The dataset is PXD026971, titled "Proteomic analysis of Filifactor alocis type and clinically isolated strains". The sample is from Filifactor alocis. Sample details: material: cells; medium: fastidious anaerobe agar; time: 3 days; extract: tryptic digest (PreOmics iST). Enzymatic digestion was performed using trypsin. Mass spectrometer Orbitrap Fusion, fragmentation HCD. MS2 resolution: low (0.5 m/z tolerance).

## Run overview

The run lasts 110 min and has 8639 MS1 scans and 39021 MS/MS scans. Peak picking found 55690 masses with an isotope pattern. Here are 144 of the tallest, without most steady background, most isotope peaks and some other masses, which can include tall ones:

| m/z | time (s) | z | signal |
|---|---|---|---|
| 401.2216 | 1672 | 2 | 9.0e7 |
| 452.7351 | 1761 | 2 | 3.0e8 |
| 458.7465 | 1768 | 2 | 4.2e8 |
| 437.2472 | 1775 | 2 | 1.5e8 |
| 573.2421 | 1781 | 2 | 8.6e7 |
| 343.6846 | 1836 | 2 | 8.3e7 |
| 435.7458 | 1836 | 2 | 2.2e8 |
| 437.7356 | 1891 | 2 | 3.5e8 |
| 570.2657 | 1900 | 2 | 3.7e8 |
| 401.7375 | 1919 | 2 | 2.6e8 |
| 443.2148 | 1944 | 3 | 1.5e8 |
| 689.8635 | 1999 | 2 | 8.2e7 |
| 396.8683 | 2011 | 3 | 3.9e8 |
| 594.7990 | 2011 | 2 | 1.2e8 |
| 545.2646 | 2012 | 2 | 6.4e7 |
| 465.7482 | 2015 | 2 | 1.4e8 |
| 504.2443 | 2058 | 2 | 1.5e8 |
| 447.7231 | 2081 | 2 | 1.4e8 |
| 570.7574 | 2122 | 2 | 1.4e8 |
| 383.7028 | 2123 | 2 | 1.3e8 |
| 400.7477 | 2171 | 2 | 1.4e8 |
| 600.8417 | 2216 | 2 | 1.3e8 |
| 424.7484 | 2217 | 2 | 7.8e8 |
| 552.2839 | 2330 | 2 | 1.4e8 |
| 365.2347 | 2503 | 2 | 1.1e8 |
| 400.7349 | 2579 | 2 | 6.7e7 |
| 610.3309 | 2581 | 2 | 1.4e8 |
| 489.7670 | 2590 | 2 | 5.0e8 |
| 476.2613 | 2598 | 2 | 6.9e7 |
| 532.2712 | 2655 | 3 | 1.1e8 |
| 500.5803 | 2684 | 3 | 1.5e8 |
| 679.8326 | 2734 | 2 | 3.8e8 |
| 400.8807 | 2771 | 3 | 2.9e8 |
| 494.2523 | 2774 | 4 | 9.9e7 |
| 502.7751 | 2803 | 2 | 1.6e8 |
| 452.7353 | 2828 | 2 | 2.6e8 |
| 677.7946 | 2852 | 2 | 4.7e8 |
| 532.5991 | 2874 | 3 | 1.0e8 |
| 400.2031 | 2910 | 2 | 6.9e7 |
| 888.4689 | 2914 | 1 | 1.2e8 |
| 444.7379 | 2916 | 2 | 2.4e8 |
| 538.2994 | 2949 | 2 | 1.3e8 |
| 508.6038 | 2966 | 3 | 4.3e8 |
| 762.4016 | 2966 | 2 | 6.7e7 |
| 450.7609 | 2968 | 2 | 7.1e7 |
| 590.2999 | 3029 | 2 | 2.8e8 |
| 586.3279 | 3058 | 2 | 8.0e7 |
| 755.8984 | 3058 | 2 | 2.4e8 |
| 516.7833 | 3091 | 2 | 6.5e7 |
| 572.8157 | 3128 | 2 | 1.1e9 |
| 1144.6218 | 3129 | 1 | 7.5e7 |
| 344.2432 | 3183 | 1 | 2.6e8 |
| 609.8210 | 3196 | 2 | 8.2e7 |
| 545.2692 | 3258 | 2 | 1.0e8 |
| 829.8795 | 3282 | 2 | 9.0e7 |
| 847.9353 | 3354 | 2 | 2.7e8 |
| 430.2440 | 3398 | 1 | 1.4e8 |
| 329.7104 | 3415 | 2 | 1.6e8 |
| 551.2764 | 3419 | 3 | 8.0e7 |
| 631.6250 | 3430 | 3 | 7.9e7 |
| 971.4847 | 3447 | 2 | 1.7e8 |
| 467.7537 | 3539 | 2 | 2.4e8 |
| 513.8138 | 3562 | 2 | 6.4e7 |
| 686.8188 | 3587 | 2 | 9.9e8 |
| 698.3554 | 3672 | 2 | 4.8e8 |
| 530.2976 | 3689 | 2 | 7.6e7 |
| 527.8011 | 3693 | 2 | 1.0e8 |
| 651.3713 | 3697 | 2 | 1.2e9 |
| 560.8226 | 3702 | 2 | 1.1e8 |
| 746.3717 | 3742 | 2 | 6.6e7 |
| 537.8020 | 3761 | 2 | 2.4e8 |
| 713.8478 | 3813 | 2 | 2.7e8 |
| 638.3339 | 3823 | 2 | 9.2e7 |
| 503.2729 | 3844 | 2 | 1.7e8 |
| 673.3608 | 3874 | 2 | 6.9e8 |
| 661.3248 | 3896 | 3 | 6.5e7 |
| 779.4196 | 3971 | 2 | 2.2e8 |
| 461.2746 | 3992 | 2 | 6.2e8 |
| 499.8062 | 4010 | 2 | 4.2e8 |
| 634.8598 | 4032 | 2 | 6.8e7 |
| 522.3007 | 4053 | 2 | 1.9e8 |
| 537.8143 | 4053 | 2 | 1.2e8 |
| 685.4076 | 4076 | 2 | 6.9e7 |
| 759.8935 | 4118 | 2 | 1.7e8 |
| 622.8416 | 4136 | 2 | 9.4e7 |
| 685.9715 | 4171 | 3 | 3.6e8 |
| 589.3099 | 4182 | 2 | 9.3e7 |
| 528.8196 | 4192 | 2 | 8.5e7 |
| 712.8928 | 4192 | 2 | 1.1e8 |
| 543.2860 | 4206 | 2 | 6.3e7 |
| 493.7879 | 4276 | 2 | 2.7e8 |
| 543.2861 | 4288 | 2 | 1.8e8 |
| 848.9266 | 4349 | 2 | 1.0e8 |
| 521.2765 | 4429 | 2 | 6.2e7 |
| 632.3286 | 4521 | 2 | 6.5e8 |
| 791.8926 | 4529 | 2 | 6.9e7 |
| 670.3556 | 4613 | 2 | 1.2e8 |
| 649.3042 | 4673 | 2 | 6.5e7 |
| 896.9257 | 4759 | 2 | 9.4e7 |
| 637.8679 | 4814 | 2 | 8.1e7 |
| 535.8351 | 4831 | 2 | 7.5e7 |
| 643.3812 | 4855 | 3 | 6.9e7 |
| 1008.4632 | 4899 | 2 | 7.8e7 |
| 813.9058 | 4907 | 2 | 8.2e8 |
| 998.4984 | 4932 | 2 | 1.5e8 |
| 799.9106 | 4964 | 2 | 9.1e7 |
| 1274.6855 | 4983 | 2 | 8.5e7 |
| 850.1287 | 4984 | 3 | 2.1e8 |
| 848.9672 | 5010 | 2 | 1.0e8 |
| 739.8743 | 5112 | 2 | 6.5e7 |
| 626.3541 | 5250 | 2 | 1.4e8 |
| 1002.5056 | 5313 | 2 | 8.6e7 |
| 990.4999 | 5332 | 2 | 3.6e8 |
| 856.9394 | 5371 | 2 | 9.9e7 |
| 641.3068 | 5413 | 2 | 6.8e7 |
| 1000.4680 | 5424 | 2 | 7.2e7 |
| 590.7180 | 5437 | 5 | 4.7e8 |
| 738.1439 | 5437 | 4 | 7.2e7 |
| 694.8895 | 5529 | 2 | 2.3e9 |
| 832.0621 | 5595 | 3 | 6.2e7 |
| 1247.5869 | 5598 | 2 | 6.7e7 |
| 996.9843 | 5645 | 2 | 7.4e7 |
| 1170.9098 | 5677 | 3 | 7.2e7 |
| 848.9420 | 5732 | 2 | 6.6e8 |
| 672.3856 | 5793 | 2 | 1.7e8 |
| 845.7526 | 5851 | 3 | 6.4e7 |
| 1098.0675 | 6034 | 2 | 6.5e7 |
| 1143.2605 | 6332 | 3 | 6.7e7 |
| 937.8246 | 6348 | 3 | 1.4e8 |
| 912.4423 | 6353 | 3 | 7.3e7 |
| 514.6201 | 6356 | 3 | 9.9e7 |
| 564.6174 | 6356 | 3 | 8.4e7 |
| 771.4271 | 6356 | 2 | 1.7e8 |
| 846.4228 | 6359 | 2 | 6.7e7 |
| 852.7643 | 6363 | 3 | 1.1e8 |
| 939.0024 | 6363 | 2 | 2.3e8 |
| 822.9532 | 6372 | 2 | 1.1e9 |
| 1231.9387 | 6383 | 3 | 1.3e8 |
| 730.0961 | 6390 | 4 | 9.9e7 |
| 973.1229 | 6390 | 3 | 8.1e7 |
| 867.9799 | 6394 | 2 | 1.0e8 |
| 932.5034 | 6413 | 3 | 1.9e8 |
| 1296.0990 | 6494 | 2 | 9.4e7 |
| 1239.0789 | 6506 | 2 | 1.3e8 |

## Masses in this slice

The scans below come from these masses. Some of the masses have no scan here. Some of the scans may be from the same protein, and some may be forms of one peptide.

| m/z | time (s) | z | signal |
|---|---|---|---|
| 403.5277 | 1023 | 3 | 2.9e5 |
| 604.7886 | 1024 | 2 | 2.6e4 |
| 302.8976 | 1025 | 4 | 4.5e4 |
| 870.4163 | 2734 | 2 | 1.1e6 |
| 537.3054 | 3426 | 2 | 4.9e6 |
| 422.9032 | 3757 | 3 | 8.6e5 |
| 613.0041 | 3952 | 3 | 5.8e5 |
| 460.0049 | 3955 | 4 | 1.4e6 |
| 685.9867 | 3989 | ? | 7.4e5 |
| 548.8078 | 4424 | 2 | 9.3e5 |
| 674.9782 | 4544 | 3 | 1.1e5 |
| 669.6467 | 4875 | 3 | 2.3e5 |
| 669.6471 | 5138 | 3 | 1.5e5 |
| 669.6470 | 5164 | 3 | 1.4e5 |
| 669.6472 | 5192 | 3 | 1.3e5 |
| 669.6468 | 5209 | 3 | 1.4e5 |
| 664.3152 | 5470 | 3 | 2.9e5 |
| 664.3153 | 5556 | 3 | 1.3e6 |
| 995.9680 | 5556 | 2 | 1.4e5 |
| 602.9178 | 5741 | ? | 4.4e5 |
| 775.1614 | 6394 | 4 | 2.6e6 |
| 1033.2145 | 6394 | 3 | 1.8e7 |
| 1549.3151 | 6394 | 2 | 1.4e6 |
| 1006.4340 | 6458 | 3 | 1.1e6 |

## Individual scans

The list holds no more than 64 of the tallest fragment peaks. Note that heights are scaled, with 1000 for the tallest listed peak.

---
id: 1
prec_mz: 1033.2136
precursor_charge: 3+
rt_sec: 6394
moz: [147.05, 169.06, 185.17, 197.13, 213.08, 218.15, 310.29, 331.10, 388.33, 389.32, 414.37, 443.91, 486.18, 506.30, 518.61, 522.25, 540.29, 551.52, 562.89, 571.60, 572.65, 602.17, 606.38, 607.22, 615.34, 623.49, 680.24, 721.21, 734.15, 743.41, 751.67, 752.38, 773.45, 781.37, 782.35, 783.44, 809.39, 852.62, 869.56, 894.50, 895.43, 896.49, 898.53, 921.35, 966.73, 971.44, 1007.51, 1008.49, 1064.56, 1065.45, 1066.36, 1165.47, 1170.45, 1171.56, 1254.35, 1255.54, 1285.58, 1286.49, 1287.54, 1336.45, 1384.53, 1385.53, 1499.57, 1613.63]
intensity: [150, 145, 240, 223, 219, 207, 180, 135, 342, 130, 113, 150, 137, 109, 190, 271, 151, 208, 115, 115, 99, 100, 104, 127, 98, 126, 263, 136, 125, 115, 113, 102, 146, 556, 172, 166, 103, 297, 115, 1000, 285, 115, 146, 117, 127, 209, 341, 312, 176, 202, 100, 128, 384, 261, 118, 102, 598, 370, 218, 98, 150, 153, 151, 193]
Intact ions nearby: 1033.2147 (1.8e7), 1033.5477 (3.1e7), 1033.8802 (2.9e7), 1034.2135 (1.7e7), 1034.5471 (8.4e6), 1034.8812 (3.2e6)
Peaks accounted for: 147.05: y1+, 218.15: y2+, 331.10: y3+, 388.33: y4+, 680.24: y6+, 781.37: y7+, 894.50: y8+, 1007.51: y9+, 1170.45: y10+, 1285.58: y11+, 1499.57: y13+, 1613.63: y14+, 213.08: b2+, 310.29: b3+, 522.25: b5+, 623.49: b6+, 752.38: b7+, 809.39: b8+, 743.41: b15++, 1064.56: b11-H2O+, 185.17: a2+, 1384.53: y12+ or b26++, 782.35: y7+ M+1, 895.43: y8+ M+1, 1171.56: y10+ M+1, 1286.49: y11+ M+1
Peptide call: IVPVITEGSSVTTSINDVDYIITEYGIAK (prob. 99%)

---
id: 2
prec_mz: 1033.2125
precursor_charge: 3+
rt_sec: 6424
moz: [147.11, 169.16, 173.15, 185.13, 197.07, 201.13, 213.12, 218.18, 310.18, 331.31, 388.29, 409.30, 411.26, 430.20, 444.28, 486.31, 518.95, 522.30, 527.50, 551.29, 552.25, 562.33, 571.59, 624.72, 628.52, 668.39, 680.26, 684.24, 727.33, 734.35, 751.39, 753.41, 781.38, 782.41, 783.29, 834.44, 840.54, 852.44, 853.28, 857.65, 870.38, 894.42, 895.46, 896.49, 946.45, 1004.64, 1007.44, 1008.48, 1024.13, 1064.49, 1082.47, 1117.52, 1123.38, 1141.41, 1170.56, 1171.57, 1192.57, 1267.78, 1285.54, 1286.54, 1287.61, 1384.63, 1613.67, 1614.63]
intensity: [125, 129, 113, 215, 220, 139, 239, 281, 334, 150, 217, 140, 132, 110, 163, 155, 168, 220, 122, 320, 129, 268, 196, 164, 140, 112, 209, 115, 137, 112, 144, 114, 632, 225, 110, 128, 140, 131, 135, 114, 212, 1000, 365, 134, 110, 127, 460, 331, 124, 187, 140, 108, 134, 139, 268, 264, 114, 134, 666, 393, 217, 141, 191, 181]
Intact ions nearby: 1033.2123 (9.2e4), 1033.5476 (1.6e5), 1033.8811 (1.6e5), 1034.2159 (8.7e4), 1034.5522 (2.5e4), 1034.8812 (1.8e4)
Same precursor as scan 1 and at about the same time. Shared peaks include that scan's y4+, y6+, y7+, y8+, y9+, y10+, y11+ and y14+.
Peaks accounted for: 147.11: y1+, 218.18: y2+, 331.31: y3+, 388.29: y4+, 551.29: y5+, 680.26: y6+, 781.38: y7+, 894.42: y8+, 1007.44: y9+, 1170.56: y10+, 1285.54: y11+, 1384.63: y12+, 1613.67: y14+, 213.12: b2+, 310.18: b3+, 409.30: b4+, 522.30: b5+, 1082.47: b11+, 857.65: b17++, 201.13: y2-NH3+, 1064.49: b11-H2O+, 185.13: a2+, 552.25: y5+ M+1, 782.41: y7+ M+1, 895.46: y8+ M+1, 1286.54: y11+ M+1, 1614.63: y14+ M+1
Peptide call: IVPVITEGSSVTTSINDVDYIITEYGIAK (prob. 99%)

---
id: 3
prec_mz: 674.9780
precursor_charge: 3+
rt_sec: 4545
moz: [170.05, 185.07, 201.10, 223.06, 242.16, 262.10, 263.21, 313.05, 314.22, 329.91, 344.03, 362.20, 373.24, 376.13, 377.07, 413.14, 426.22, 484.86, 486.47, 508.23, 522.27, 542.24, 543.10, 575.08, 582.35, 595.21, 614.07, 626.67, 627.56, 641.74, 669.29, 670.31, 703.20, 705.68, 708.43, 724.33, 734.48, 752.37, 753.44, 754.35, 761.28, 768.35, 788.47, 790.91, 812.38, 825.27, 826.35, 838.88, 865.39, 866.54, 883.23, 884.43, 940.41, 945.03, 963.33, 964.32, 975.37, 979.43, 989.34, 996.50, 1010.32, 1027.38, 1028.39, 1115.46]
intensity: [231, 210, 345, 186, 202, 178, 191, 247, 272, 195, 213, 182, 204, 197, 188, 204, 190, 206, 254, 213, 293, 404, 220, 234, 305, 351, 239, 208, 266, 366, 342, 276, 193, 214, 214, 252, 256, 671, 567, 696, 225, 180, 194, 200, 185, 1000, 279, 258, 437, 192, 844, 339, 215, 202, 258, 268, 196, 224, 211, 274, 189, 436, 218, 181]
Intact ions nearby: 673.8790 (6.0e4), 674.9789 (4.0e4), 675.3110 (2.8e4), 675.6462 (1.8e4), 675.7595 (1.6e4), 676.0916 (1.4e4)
Peaks accounted for: 522.27: y4+, 669.29: y5+, 768.35: y6+, 825.27: y7+, 940.41: y8+, 1027.38: y9+, 752.37: b7+, 996.50: b9+, 542.24: b10++, 201.10: a2+, 724.33: a7+, 865.39: b16++ or b8-H2O+, 826.35: y7+ M+1, 1028.39: y9+ M+1
Peptide call: DLGIHSEMISDGVM[Oxidation]DLM[Oxidation]K (prob. 99%)

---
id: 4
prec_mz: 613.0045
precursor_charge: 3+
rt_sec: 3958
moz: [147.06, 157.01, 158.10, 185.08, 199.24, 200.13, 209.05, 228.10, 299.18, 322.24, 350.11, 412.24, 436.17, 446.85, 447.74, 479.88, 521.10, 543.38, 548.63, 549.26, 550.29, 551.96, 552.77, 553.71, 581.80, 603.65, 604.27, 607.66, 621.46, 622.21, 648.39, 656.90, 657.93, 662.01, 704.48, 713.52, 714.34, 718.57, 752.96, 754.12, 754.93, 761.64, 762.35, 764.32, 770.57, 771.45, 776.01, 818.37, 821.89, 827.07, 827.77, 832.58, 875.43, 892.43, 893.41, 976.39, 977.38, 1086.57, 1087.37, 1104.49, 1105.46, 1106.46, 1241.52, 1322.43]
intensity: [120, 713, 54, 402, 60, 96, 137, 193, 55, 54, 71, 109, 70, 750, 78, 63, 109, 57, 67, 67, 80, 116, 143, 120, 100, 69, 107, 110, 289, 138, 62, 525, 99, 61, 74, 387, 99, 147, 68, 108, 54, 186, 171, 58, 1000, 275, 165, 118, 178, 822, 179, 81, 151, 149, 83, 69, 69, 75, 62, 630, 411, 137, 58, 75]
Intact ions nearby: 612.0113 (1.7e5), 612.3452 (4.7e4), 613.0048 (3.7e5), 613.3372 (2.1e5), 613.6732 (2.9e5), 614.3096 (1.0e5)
Peaks accounted for: 147.06: y1+, 892.43: y7+, 446.85: y7++, 1104.49: y9+, 552.77: y9++, 1241.52: y10+, 621.46: y10++, 656.90: y11++, 713.52: y12++, 770.57: y13++, 827.07: y14++, 551.96: y14+++, 185.08: b2+, 412.24: b4+, 754.12: b13++, 200.13: y2-H2O+, 875.43: y7-NH3+, 1086.57: y9-H2O+, 704.48: y12-H2O++, 157.01: a2+, 893.41: y7+ M+1, 1105.46: y9+ M+1
Peptide call: ALINIAHPDFREELAK (prob. 99%)

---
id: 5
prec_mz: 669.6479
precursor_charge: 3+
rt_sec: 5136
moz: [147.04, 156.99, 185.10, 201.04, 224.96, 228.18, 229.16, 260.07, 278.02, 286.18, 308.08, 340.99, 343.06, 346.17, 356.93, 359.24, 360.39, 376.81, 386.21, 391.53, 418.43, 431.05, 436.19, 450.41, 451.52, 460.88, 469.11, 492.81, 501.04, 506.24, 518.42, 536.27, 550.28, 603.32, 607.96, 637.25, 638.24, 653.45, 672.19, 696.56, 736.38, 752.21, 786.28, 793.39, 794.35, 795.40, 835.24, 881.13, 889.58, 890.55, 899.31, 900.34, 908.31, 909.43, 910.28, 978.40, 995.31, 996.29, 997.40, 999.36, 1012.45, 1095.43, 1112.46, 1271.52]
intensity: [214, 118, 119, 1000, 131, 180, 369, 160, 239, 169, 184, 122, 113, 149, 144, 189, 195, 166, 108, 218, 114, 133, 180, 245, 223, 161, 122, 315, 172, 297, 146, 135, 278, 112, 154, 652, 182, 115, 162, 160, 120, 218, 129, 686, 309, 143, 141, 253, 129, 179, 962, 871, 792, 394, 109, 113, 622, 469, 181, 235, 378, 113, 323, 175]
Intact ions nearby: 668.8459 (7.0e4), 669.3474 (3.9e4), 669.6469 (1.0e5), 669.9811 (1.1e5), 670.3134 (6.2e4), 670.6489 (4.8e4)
Peaks accounted for: 147.04: y1+, 278.02: y2+, 506.24: y4+, 637.25: y5+, 793.39: y7+, 908.31: y8+, 995.31: y9+, 229.16: b2+, 286.18: b3+, 536.27: b5+, 752.21: b7+, 376.81: b7++, 899.31: b8+, 450.41: b8++, 1012.45: b9+, 550.28: b10++, 607.96: b11++, 1271.52: b12+, 260.07: y2-H2O+, 201.04: a2+, 736.38: y6+ or y13++, 638.24: y5+ M+1, 794.35: y7+ M+1, 909.43: y8+ M+1, 996.29: y9+ M+1
Peptide call: DLGIHSEM[Oxidation]ISDGVMDLMK (prob. 99%)

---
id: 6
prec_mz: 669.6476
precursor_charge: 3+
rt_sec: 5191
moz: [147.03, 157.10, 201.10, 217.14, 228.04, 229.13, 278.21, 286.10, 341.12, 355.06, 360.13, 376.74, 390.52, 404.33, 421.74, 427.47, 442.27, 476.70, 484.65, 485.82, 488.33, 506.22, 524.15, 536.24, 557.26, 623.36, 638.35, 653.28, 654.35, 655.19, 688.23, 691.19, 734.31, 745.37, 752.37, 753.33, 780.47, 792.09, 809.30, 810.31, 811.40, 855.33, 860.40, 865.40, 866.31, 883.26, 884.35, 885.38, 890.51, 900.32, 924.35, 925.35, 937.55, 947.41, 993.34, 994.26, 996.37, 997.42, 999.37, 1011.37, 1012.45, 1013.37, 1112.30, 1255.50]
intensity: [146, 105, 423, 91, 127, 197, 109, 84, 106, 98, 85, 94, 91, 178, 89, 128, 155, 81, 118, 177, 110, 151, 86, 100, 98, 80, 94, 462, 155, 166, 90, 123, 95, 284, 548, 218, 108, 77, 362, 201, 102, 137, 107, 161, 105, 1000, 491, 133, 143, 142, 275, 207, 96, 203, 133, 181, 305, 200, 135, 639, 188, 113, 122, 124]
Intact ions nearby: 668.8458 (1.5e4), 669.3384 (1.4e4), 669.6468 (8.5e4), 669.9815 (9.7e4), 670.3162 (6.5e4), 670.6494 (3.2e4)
The same precursor as scan 5. A modification may sit on another residue here, which would move the fragments between the two sites. Shared peaks include scan 5's b2+, b3+, b5+, y1+, y2+ and y4+.
Peaks accounted for: 147.03: y1+, 278.21: y2+, 506.22: y4+, 653.28: y5+, 809.30: y7+, 924.35: y8+, 1011.37: y9+, 229.13: b2+, 286.10: b3+, 536.24: b5+, 623.36: b6+, 883.26: b8+, 442.27: b8++, 996.37: b9+, 993.34: y9-H2O+, 937.55: y17-H2O++, 201.10: a2+, 855.33: a8+, 376.74: b7++ or y6++, 734.31: b7-H2O+ or y6-H2O+, 752.37: y6+ or b7+, 865.40: b16++ or b8-H2O+, 1255.50: y11+ or b12+, 654.35: y5+ M+1, 810.31: y7+ M+1, 884.35: b8+ M+1, 925.35: y8+ M+1, 997.42: b9+ M+1, 1012.45: y9+ M+1
Peptide call: DLGIHSEMISDGVM[Oxidation]DLMK (prob. 95%)

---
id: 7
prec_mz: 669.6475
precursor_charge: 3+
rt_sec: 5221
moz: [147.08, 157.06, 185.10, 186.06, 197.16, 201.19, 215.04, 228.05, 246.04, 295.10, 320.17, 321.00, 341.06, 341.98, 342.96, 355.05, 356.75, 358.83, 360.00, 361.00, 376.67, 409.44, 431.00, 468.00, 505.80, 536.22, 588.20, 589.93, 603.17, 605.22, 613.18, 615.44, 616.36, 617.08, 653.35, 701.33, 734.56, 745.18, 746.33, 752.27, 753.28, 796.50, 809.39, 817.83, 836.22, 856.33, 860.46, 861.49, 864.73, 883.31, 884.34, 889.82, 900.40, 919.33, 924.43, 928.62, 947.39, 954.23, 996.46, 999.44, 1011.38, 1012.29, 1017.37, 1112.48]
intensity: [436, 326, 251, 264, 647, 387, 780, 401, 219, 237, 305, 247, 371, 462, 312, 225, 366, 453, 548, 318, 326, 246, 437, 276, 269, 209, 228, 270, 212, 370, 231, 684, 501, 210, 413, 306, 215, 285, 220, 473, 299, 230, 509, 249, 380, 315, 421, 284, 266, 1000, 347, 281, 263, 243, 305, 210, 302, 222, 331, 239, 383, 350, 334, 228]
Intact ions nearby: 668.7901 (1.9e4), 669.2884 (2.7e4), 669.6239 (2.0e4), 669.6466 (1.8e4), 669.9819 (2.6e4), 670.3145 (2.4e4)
The same precursor as scan 6. The peaks in common include scan 6's b5+, b8+, b9+, y1+, y5+, y7+, y8+ and y9+.
Peaks accounted for: 147.08: y1+, 653.35: y5+, 809.39: y7+, 924.43: y8+, 1011.38: y9+, 889.82: y16++, 536.22: b5+, 883.31: b8+, 996.46: b9+, 605.22: b6-H2O+, 376.67: b7++ or y6++, 752.27: b7+ or y6+, 884.34: b8+ M+1
Peptide call: DLGIHSEMISDGVM[Oxidation]DLMK (prob. 60%); alternatively DLGIHSEMISDGVMDLM[Oxidation]K (prob. 40%)
The peaks do not settle the modification site.

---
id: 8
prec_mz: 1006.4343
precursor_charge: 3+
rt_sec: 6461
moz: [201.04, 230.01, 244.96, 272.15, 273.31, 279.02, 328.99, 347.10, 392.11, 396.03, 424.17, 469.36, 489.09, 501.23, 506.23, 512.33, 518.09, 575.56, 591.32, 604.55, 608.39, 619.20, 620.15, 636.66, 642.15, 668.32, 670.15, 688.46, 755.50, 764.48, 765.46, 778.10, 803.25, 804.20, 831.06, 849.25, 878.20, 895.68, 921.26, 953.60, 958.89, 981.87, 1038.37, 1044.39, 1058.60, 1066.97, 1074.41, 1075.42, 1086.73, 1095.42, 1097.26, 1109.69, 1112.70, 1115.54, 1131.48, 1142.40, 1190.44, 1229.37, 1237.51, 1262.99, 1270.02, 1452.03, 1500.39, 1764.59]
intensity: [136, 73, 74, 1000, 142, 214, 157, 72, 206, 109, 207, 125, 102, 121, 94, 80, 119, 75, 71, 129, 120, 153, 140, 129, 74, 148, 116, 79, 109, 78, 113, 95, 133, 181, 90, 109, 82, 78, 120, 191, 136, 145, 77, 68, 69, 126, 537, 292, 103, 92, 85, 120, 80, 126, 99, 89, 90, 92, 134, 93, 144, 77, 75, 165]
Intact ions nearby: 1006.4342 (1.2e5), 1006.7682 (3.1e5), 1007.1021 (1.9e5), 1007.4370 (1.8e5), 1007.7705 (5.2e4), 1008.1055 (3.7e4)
Peaks accounted for: 272.15: y2+, 501.23: y4+, 878.20: y7+, 1074.41: y9+, 1237.51: y10+, 619.20: y10++, 831.06: y13++, 1452.03: y23++, 392.11: b3+, 670.15: b5+, 1058.60: y17-H2O++, 1095.42: b9-H2O+, 201.04: a2+, 642.15: a5+, 489.09: b4-H2O+ or y8++, 1075.42: y9+ M+1
Peptide call: DLYDYVDDNPFFEM[Oxidation]YPVDYVNDPR (prob. 90%)

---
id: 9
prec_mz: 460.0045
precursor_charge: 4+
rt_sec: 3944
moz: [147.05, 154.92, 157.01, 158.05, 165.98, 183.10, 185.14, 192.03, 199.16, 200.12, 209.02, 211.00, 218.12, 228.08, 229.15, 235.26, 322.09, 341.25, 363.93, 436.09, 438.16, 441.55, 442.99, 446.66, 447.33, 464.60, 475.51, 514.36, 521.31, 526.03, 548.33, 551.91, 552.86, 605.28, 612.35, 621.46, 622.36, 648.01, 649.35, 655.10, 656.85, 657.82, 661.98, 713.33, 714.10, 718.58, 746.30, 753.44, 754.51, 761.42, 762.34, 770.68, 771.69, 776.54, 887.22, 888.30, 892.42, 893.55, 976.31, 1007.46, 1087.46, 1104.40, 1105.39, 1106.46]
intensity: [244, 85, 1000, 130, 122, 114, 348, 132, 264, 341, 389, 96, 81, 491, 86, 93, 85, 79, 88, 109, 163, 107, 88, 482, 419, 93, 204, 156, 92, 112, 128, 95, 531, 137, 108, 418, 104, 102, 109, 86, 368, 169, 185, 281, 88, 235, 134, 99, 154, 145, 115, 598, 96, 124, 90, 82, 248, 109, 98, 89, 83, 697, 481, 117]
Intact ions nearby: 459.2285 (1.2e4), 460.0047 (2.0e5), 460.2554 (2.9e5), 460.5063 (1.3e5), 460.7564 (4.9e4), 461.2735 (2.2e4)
Same neutral mass as scan 4, in a different charge state and at about the same time. Recurring here: scan 4's y7++, y9+, y9++, y10++, y11++, y12++, y13++ and y14+++.
Peaks accounted for: 147.05: y1+, 218.12: y2+, 892.42: y7+, 446.66: y7++, 1007.46: y8+, 1104.40: y9+, 552.86: y9++, 621.46: y10++, 656.85: y11++, 713.33: y12++, 770.68: y13++, 551.91: y14+++, 185.14: b2+, 200.12: y2-H2O+, 157.01: a2+, 893.55: y7+ M+1, 1105.39: y9+ M+1
Peptide call: ALINIAHPDFREELAK (prob. 99%)

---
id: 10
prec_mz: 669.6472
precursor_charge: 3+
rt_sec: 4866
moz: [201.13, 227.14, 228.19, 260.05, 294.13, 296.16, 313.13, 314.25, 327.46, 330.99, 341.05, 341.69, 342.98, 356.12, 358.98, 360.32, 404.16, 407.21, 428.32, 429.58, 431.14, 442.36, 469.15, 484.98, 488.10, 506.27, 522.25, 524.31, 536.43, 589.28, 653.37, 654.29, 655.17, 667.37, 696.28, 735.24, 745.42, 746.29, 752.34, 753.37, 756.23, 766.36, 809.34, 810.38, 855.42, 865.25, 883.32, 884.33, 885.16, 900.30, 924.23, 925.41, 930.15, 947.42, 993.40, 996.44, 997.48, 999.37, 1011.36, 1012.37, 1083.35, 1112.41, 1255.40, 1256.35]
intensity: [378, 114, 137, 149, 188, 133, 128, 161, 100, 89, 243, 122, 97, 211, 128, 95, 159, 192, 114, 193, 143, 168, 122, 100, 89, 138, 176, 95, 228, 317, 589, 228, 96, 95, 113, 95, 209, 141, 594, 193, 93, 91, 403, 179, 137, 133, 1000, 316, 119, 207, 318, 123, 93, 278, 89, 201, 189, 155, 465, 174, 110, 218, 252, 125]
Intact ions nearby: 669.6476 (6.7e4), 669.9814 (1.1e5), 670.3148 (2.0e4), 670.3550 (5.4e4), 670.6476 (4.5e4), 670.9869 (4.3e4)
The same precursor as scan 6, but 5 min earlier. A modification may sit on another residue here, which would move the fragments between the two sites. The peaks in common include scan 6's b8+, b8++, b9+, y5+, y7+, y8+ and y9+.
Peaks accounted for: 294.13: y2+, 407.21: y3+, 522.25: y4+, 653.37: y5+, 809.34: y7+, 924.23: y8+, 1011.36: y9+, 506.27: y9++, 883.32: b8+, 442.36: b8++, 996.44: b9+, 993.40: y9-H2O+, 201.13: a2+, 752.34: y6+ or b7+, 1255.40: y11+ or b12+, 654.29: y5+ M+1, 810.38: y7+ M+1, 884.33: b8+ M+1, 925.41: y8+ M+1, 1012.37: y9+ M+1
Peptide call: DLGIHSEMISDGVMDLM[Oxidation]K (prob. 95%)

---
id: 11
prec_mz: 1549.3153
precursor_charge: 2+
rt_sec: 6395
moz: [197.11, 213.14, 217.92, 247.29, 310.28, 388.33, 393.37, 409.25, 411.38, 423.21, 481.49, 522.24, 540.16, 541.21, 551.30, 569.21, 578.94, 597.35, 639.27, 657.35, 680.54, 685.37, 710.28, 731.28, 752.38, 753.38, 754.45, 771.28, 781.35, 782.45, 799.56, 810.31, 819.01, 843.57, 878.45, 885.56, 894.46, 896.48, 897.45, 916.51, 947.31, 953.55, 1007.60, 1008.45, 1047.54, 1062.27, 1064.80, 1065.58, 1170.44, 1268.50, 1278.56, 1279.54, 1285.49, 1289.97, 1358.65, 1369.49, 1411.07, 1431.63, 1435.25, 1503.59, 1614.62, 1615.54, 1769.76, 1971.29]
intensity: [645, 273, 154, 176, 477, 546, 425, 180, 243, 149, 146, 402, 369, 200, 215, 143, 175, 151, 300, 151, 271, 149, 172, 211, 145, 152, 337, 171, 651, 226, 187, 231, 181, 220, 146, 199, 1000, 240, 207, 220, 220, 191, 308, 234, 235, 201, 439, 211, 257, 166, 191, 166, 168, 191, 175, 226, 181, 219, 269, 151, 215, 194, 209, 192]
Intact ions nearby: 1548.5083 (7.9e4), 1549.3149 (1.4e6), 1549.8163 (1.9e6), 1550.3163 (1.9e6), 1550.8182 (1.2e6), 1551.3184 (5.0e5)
The same neutral mass as scan 2, in a different charge state and at about the same time. Shared peaks include scan 2's y4+, y5+, y6+, y7+, y8+, y9+, y10+ and y11+.
Peaks accounted for: 217.92: y2+, 388.33: y4+, 551.30: y5+, 680.54: y6+, 781.35: y7+, 894.46: y8+, 1007.60: y9+, 1170.44: y10+, 1285.49: y11+, 213.14: b2+, 310.28: b3+, 409.25: b4+, 522.24: b5+, 752.38: b7+, 896.48: b9+, 1268.50: y11-NH3+, 878.45: b9-H2O+, 782.45: y7+ M+1, 1008.45: y9+ M+1
Peptide call: IVPVITEGSSVTTSINDVDYIITEYGIAK (prob. 99%)

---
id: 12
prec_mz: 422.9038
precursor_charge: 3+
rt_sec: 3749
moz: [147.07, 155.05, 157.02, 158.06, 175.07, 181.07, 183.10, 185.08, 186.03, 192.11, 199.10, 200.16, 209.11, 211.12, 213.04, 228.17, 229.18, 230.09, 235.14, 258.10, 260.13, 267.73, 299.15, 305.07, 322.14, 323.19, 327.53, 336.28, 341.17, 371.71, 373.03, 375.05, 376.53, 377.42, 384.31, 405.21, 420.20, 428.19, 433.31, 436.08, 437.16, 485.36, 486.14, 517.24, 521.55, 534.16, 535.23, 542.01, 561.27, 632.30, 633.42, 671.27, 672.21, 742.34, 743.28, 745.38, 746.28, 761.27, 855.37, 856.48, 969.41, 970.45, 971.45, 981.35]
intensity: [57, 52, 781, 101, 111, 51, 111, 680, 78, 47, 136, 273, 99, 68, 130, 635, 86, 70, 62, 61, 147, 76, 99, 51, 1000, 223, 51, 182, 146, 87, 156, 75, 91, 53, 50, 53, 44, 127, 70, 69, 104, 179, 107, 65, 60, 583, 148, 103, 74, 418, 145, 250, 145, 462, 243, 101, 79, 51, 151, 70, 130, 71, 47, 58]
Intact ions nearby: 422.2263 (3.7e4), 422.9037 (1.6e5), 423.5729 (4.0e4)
Compared with scan 9, the neutral mass is about 570.30 Da lighter. Recurring here: that scan's b2+. Moved by the same mass, divided by the ion's charge: scan 9's y7+ to 322.14 (y2+ here), y8+ to 437.16 (y3+ here), y9+ to 534.16 (y4+ here), y9++ to 267.73 (y4++ here), y10++ to 336.28 (y5++ here).
Peaks accounted for: 175.07: y1+, 322.14: y2+, 437.16: y3+, 534.16: y4+, 267.73: y4++, 671.27: y5+, 336.28: y5++, 742.34: y6+, 371.71: y6++, 855.37: y7+, 428.19: y7++, 969.41: y8+, 485.36: y8++, 542.01: y9++, 185.08: b2+, 299.15: b6++, 305.07: y2-NH3+, 517.24: y4-NH3+, 157.02: y1-H2O+ or a2+, 535.23: y4+ M+1, 672.21: y5+ M+1, 743.28: y6+ M+1, 856.48: y7+ M+1, 970.45: y8+ M+1
Peptide call: ALINIAHPDFR (prob. 99%)

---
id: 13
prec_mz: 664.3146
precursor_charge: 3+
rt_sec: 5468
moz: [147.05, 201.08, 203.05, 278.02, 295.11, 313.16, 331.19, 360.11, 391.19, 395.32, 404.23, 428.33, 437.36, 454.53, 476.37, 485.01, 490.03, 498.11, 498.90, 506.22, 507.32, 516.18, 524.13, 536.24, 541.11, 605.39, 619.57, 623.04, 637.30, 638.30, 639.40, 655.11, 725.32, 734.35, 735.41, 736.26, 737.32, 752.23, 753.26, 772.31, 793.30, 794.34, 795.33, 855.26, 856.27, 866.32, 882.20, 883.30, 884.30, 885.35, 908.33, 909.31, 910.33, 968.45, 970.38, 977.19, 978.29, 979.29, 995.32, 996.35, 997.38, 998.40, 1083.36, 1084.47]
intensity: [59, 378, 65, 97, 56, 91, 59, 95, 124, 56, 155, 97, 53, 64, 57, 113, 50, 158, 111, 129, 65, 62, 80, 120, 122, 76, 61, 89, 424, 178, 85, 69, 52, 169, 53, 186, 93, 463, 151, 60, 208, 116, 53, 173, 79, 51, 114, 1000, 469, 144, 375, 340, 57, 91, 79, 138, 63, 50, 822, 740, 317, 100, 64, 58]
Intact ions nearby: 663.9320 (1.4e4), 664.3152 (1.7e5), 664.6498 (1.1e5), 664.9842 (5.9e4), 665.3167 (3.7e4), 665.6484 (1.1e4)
Compared with scan 10, this peptide measures about 16.00 Da lighter. The peaks in common include that scan's b8+. Shifted by that mass: that scan's y2+ to 278.02, y3+ to 391.19, y4+ to 506.22, y5+ to 637.30, y7+ to 793.30.
Peaks accounted for: 147.05: y1+, 278.02: y2+, 391.19: y3+, 506.22: y4+, 637.30: y5+, 736.26: y6+, 793.30: y7+, 908.33: y8+, 454.53: y8++, 995.32: y9+, 498.11: y9++, 882.20: y16++, 536.24: b5+, 752.23: b7+, 883.30: b8+, 1083.36: b10+, 201.08: a2+, 734.35: b14-H2O++ or b7-H2O+, 638.30: y5+ M+1, 737.32: y6+ M+1, 753.26: b7+ M+1, 794.34: y7+ M+1, 884.30: b8+ M+1
Peptide call: DLGIHSEMISDGVMDLMK (prob. 99%)

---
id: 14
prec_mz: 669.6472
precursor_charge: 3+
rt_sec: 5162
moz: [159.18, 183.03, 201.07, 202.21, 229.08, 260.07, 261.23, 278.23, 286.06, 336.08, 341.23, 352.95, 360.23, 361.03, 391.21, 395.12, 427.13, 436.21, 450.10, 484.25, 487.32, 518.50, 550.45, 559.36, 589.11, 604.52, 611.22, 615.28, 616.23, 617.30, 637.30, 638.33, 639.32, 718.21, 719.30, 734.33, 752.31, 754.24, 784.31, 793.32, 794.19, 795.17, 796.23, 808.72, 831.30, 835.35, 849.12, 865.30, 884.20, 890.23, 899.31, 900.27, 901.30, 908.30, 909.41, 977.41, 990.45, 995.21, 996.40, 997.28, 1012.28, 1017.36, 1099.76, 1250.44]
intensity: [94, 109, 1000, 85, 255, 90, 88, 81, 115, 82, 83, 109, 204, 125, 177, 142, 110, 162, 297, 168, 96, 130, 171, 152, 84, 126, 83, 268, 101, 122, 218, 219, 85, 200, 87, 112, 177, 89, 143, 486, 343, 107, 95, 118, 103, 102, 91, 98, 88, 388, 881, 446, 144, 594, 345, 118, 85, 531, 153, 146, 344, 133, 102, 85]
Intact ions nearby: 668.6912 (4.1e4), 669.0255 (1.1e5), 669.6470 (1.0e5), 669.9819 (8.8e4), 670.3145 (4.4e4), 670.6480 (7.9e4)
The same precursor as scan 6 and at about the same time. A modification may sit on another residue here, which would move the fragments between the two sites. Recurring here: that scan's b2+, b3+ and y2+.
Peaks accounted for: 278.23: y2+, 391.21: y3+, 637.30: y5+, 793.32: y7+, 908.30: y8+, 995.21: y9+, 890.23: y16++, 229.08: b2+, 286.06: b3+, 752.31: b7+, 899.31: b8+, 450.10: b8++, 1012.28: b9+, 550.45: b10++, 808.72: b15++, 865.30: b16++, 260.07: y2-H2O+, 977.41: y9-H2O+, 734.33: b7-H2O+, 201.07: a2+, 900.27: b8+ M+1, 909.41: y8+ M+1, 996.40: y9+ M+1
Peptide call: DLGIHSEM[Oxidation]ISDGVMDLMK (prob. 99%)

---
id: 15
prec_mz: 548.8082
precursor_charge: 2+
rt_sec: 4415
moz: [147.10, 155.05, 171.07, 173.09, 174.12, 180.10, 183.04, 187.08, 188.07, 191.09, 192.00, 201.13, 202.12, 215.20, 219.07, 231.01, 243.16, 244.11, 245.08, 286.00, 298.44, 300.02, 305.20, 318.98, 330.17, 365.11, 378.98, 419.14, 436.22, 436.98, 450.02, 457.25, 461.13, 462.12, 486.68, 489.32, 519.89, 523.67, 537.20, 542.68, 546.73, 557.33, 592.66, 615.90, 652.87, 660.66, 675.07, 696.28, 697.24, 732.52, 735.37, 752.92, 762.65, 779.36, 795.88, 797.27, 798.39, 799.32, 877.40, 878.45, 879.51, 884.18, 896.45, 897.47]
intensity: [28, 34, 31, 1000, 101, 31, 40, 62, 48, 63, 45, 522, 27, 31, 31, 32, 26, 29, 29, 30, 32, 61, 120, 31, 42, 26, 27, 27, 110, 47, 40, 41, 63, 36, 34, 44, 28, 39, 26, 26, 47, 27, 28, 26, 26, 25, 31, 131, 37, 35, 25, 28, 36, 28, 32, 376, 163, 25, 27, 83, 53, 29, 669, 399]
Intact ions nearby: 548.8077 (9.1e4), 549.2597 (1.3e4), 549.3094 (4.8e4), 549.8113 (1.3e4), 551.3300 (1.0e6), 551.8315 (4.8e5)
Peaks accounted for: 147.10: y1+, 305.20: y3+, 436.22: y4+, 696.28: y6+, 797.27: y7+, 896.45: y8+, 201.13: b2+, 300.02: b3+, 419.14: y4-NH3+, 779.36: y7-H2O+, 878.45: y8-H2O+, 183.04: b2-H2O+, 173.09: a2+, 697.24: y6+ M+1, 798.39: y7+ M+1, 897.47: y8+ M+1
Peptide call: TVVTFLMGTK (prob. 99%)

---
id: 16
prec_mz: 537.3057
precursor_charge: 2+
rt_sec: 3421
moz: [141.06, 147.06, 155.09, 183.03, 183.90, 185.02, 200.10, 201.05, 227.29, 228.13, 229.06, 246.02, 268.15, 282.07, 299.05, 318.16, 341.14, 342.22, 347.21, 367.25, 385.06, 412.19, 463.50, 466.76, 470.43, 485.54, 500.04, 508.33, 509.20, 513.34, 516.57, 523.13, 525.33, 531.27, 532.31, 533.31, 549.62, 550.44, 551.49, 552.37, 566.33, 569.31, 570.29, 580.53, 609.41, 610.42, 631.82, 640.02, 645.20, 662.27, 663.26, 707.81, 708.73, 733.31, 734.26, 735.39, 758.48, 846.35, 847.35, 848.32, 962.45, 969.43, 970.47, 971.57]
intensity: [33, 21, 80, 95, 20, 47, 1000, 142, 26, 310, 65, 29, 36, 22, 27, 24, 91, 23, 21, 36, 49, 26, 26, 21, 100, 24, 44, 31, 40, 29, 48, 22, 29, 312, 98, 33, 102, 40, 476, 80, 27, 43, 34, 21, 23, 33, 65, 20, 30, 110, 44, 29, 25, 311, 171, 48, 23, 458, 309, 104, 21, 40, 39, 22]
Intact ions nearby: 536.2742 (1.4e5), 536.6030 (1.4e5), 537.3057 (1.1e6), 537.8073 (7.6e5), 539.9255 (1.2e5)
Peaks accounted for: 147.06: y1+, 246.02: y2+, 347.21: y3+, 531.27: y5+, 662.27: y6+, 733.31: y7+, 846.35: y8+, 341.14: b3+, 412.19: b4+, 200.10: a2+, 228.13: b2+ or y2-H2O+, 532.31: y5+ M+1, 663.26: y6+ M+1, 734.26: y7+ M+1, 847.35: y8+ M+1
Peptide call: NIIAMPSTVK (prob. 99%)

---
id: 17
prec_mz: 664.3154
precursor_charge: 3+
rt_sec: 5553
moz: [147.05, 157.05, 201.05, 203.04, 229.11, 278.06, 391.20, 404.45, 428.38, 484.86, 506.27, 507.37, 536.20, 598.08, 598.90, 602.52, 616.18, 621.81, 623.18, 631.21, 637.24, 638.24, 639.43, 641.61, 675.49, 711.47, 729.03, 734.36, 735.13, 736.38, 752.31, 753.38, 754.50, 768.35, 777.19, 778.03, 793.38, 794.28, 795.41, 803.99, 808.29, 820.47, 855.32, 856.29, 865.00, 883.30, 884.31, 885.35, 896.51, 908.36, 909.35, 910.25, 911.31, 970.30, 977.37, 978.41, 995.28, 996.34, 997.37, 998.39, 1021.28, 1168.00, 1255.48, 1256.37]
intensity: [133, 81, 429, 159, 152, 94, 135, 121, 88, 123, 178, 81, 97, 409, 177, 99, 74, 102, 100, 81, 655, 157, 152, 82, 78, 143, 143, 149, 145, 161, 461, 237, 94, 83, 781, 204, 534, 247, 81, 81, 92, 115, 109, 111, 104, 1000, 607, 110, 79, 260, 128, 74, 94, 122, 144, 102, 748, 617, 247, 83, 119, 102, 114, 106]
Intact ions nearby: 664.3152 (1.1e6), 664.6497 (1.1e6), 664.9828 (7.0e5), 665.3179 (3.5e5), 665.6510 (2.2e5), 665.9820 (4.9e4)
Same precursor as scan 13. Recurring here: that scan's y2+, y3+, y4+, y5+, y6+, y7+, y8+ and y9+.
Peaks accounted for: 147.05: y1+, 278.06: y2+, 391.20: y3+, 506.27: y4+, 637.24: y5+, 736.38: y6+, 793.38: y7+, 908.36: y8+, 995.28: y9+, 229.11: b2+, 536.20: b5+, 623.18: b6+, 752.31: b7+, 883.30: b8+, 1255.48: b12+, 977.37: y9-H2O+, 201.05: a2+, 855.32: a8+, 734.36: b14-H2O++ or b7-H2O+, 507.37: y4+ M+1, 638.24: y5+ M+1, 753.38: b7+ M+1, 794.28: y7+ M+1, 884.31: b8+ M+1, 909.35: y8+ M+1, 978.41: y9-H2O+ M+1, 1256.37: b12+ M+1
Peptide call: DLGIHSEMISDGVMDLMK (prob. 99%)

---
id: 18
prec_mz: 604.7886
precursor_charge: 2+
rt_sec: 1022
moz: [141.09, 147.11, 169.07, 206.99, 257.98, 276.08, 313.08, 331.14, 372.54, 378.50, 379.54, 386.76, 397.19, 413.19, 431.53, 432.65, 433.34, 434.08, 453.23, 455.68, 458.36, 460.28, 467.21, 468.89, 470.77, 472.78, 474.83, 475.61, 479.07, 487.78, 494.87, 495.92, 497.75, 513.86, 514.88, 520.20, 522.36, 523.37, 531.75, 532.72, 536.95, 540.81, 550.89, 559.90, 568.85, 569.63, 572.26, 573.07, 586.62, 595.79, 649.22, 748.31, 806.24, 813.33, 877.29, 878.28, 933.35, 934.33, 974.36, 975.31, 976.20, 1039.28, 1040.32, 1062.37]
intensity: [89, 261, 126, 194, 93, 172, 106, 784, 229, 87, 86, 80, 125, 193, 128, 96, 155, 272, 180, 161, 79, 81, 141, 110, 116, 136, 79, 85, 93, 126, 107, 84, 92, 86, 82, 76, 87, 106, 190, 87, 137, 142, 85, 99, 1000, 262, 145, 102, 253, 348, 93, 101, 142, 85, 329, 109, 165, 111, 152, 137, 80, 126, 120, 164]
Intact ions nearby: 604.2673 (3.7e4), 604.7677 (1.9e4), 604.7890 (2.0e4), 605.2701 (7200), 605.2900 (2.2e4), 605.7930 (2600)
Peaks accounted for: 147.11: y1+, 276.08: y2+, 413.19: y3+, 974.36: y7+, 487.78: y7++, 649.22: b5+, 933.35: b7+, 1062.37: b8+, 458.36: b7-H2O++, 206.99: a2+, 595.79: precursor-H2O++, 934.33: b7+ M+1
Peptide call: AYEERFHEK (prob. 99%)

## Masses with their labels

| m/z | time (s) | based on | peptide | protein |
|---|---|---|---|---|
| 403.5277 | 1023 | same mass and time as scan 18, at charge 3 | AYEERFHEK | cat |
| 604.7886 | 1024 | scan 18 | AYEERFHEK | cat |
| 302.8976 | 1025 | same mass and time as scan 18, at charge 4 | AYEERFHEK | cat |
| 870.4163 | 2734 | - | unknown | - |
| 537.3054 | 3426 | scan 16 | NIIAMPSTVK | cat |
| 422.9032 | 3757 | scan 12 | ALINIAHPDFR | cat |
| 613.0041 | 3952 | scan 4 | ALINIAHPDFREELAK | cat |
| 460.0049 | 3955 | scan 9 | ALINIAHPDFREELAK | cat |
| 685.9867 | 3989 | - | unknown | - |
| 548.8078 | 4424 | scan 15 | TVVTFLMGTK | cat |
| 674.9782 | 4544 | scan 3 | DLGIHSEMISDGVM[Oxidation]DLM[Oxidation]K | cat |
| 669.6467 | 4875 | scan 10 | DLGIHSEMISDGVMDLM[Oxidation]K | cat |
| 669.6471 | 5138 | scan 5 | DLGIHSEM[Oxidation]ISDGVMDLMK | cat |
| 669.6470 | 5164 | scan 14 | DLGIHSEM[Oxidation]ISDGVMDLMK | cat |
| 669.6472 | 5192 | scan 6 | DLGIHSEMISDGVM[Oxidation]DLMK | cat |
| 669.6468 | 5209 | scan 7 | DLGIHSEMISDGVM[Oxidation]DLMK (site uncertain) | cat |
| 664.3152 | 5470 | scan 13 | DLGIHSEMISDGVMDLMK | cat |
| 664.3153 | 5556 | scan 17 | DLGIHSEMISDGVMDLMK | cat |
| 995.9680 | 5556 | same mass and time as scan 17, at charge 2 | DLGIHSEMISDGVMDLMK | cat |
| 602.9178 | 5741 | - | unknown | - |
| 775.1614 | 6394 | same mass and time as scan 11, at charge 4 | IVPVITEGSSVTTSINDVDYIITEYGIAK | cat |
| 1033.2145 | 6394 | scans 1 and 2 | IVPVITEGSSVTTSINDVDYIITEYGIAK | cat |
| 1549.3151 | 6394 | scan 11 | IVPVITEGSSVTTSINDVDYIITEYGIAK | cat |
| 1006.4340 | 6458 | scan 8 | DLYDYVDDNPFFEM[Oxidation]YPVDYVNDPR | cat |

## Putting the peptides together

- Scans 1, 2, 3, 4, 5, 6, 7, 8, 9, 10, 11, 12, 13, 14, 15, 16, 17 and 18: 8 peptides of 4-hydroxybutyrate coenzyme A transferase (cat, D6GQD7). These scans cover residues 230-247, 263-296, 350-359, 365-393 and 405-429 of its 435 residues.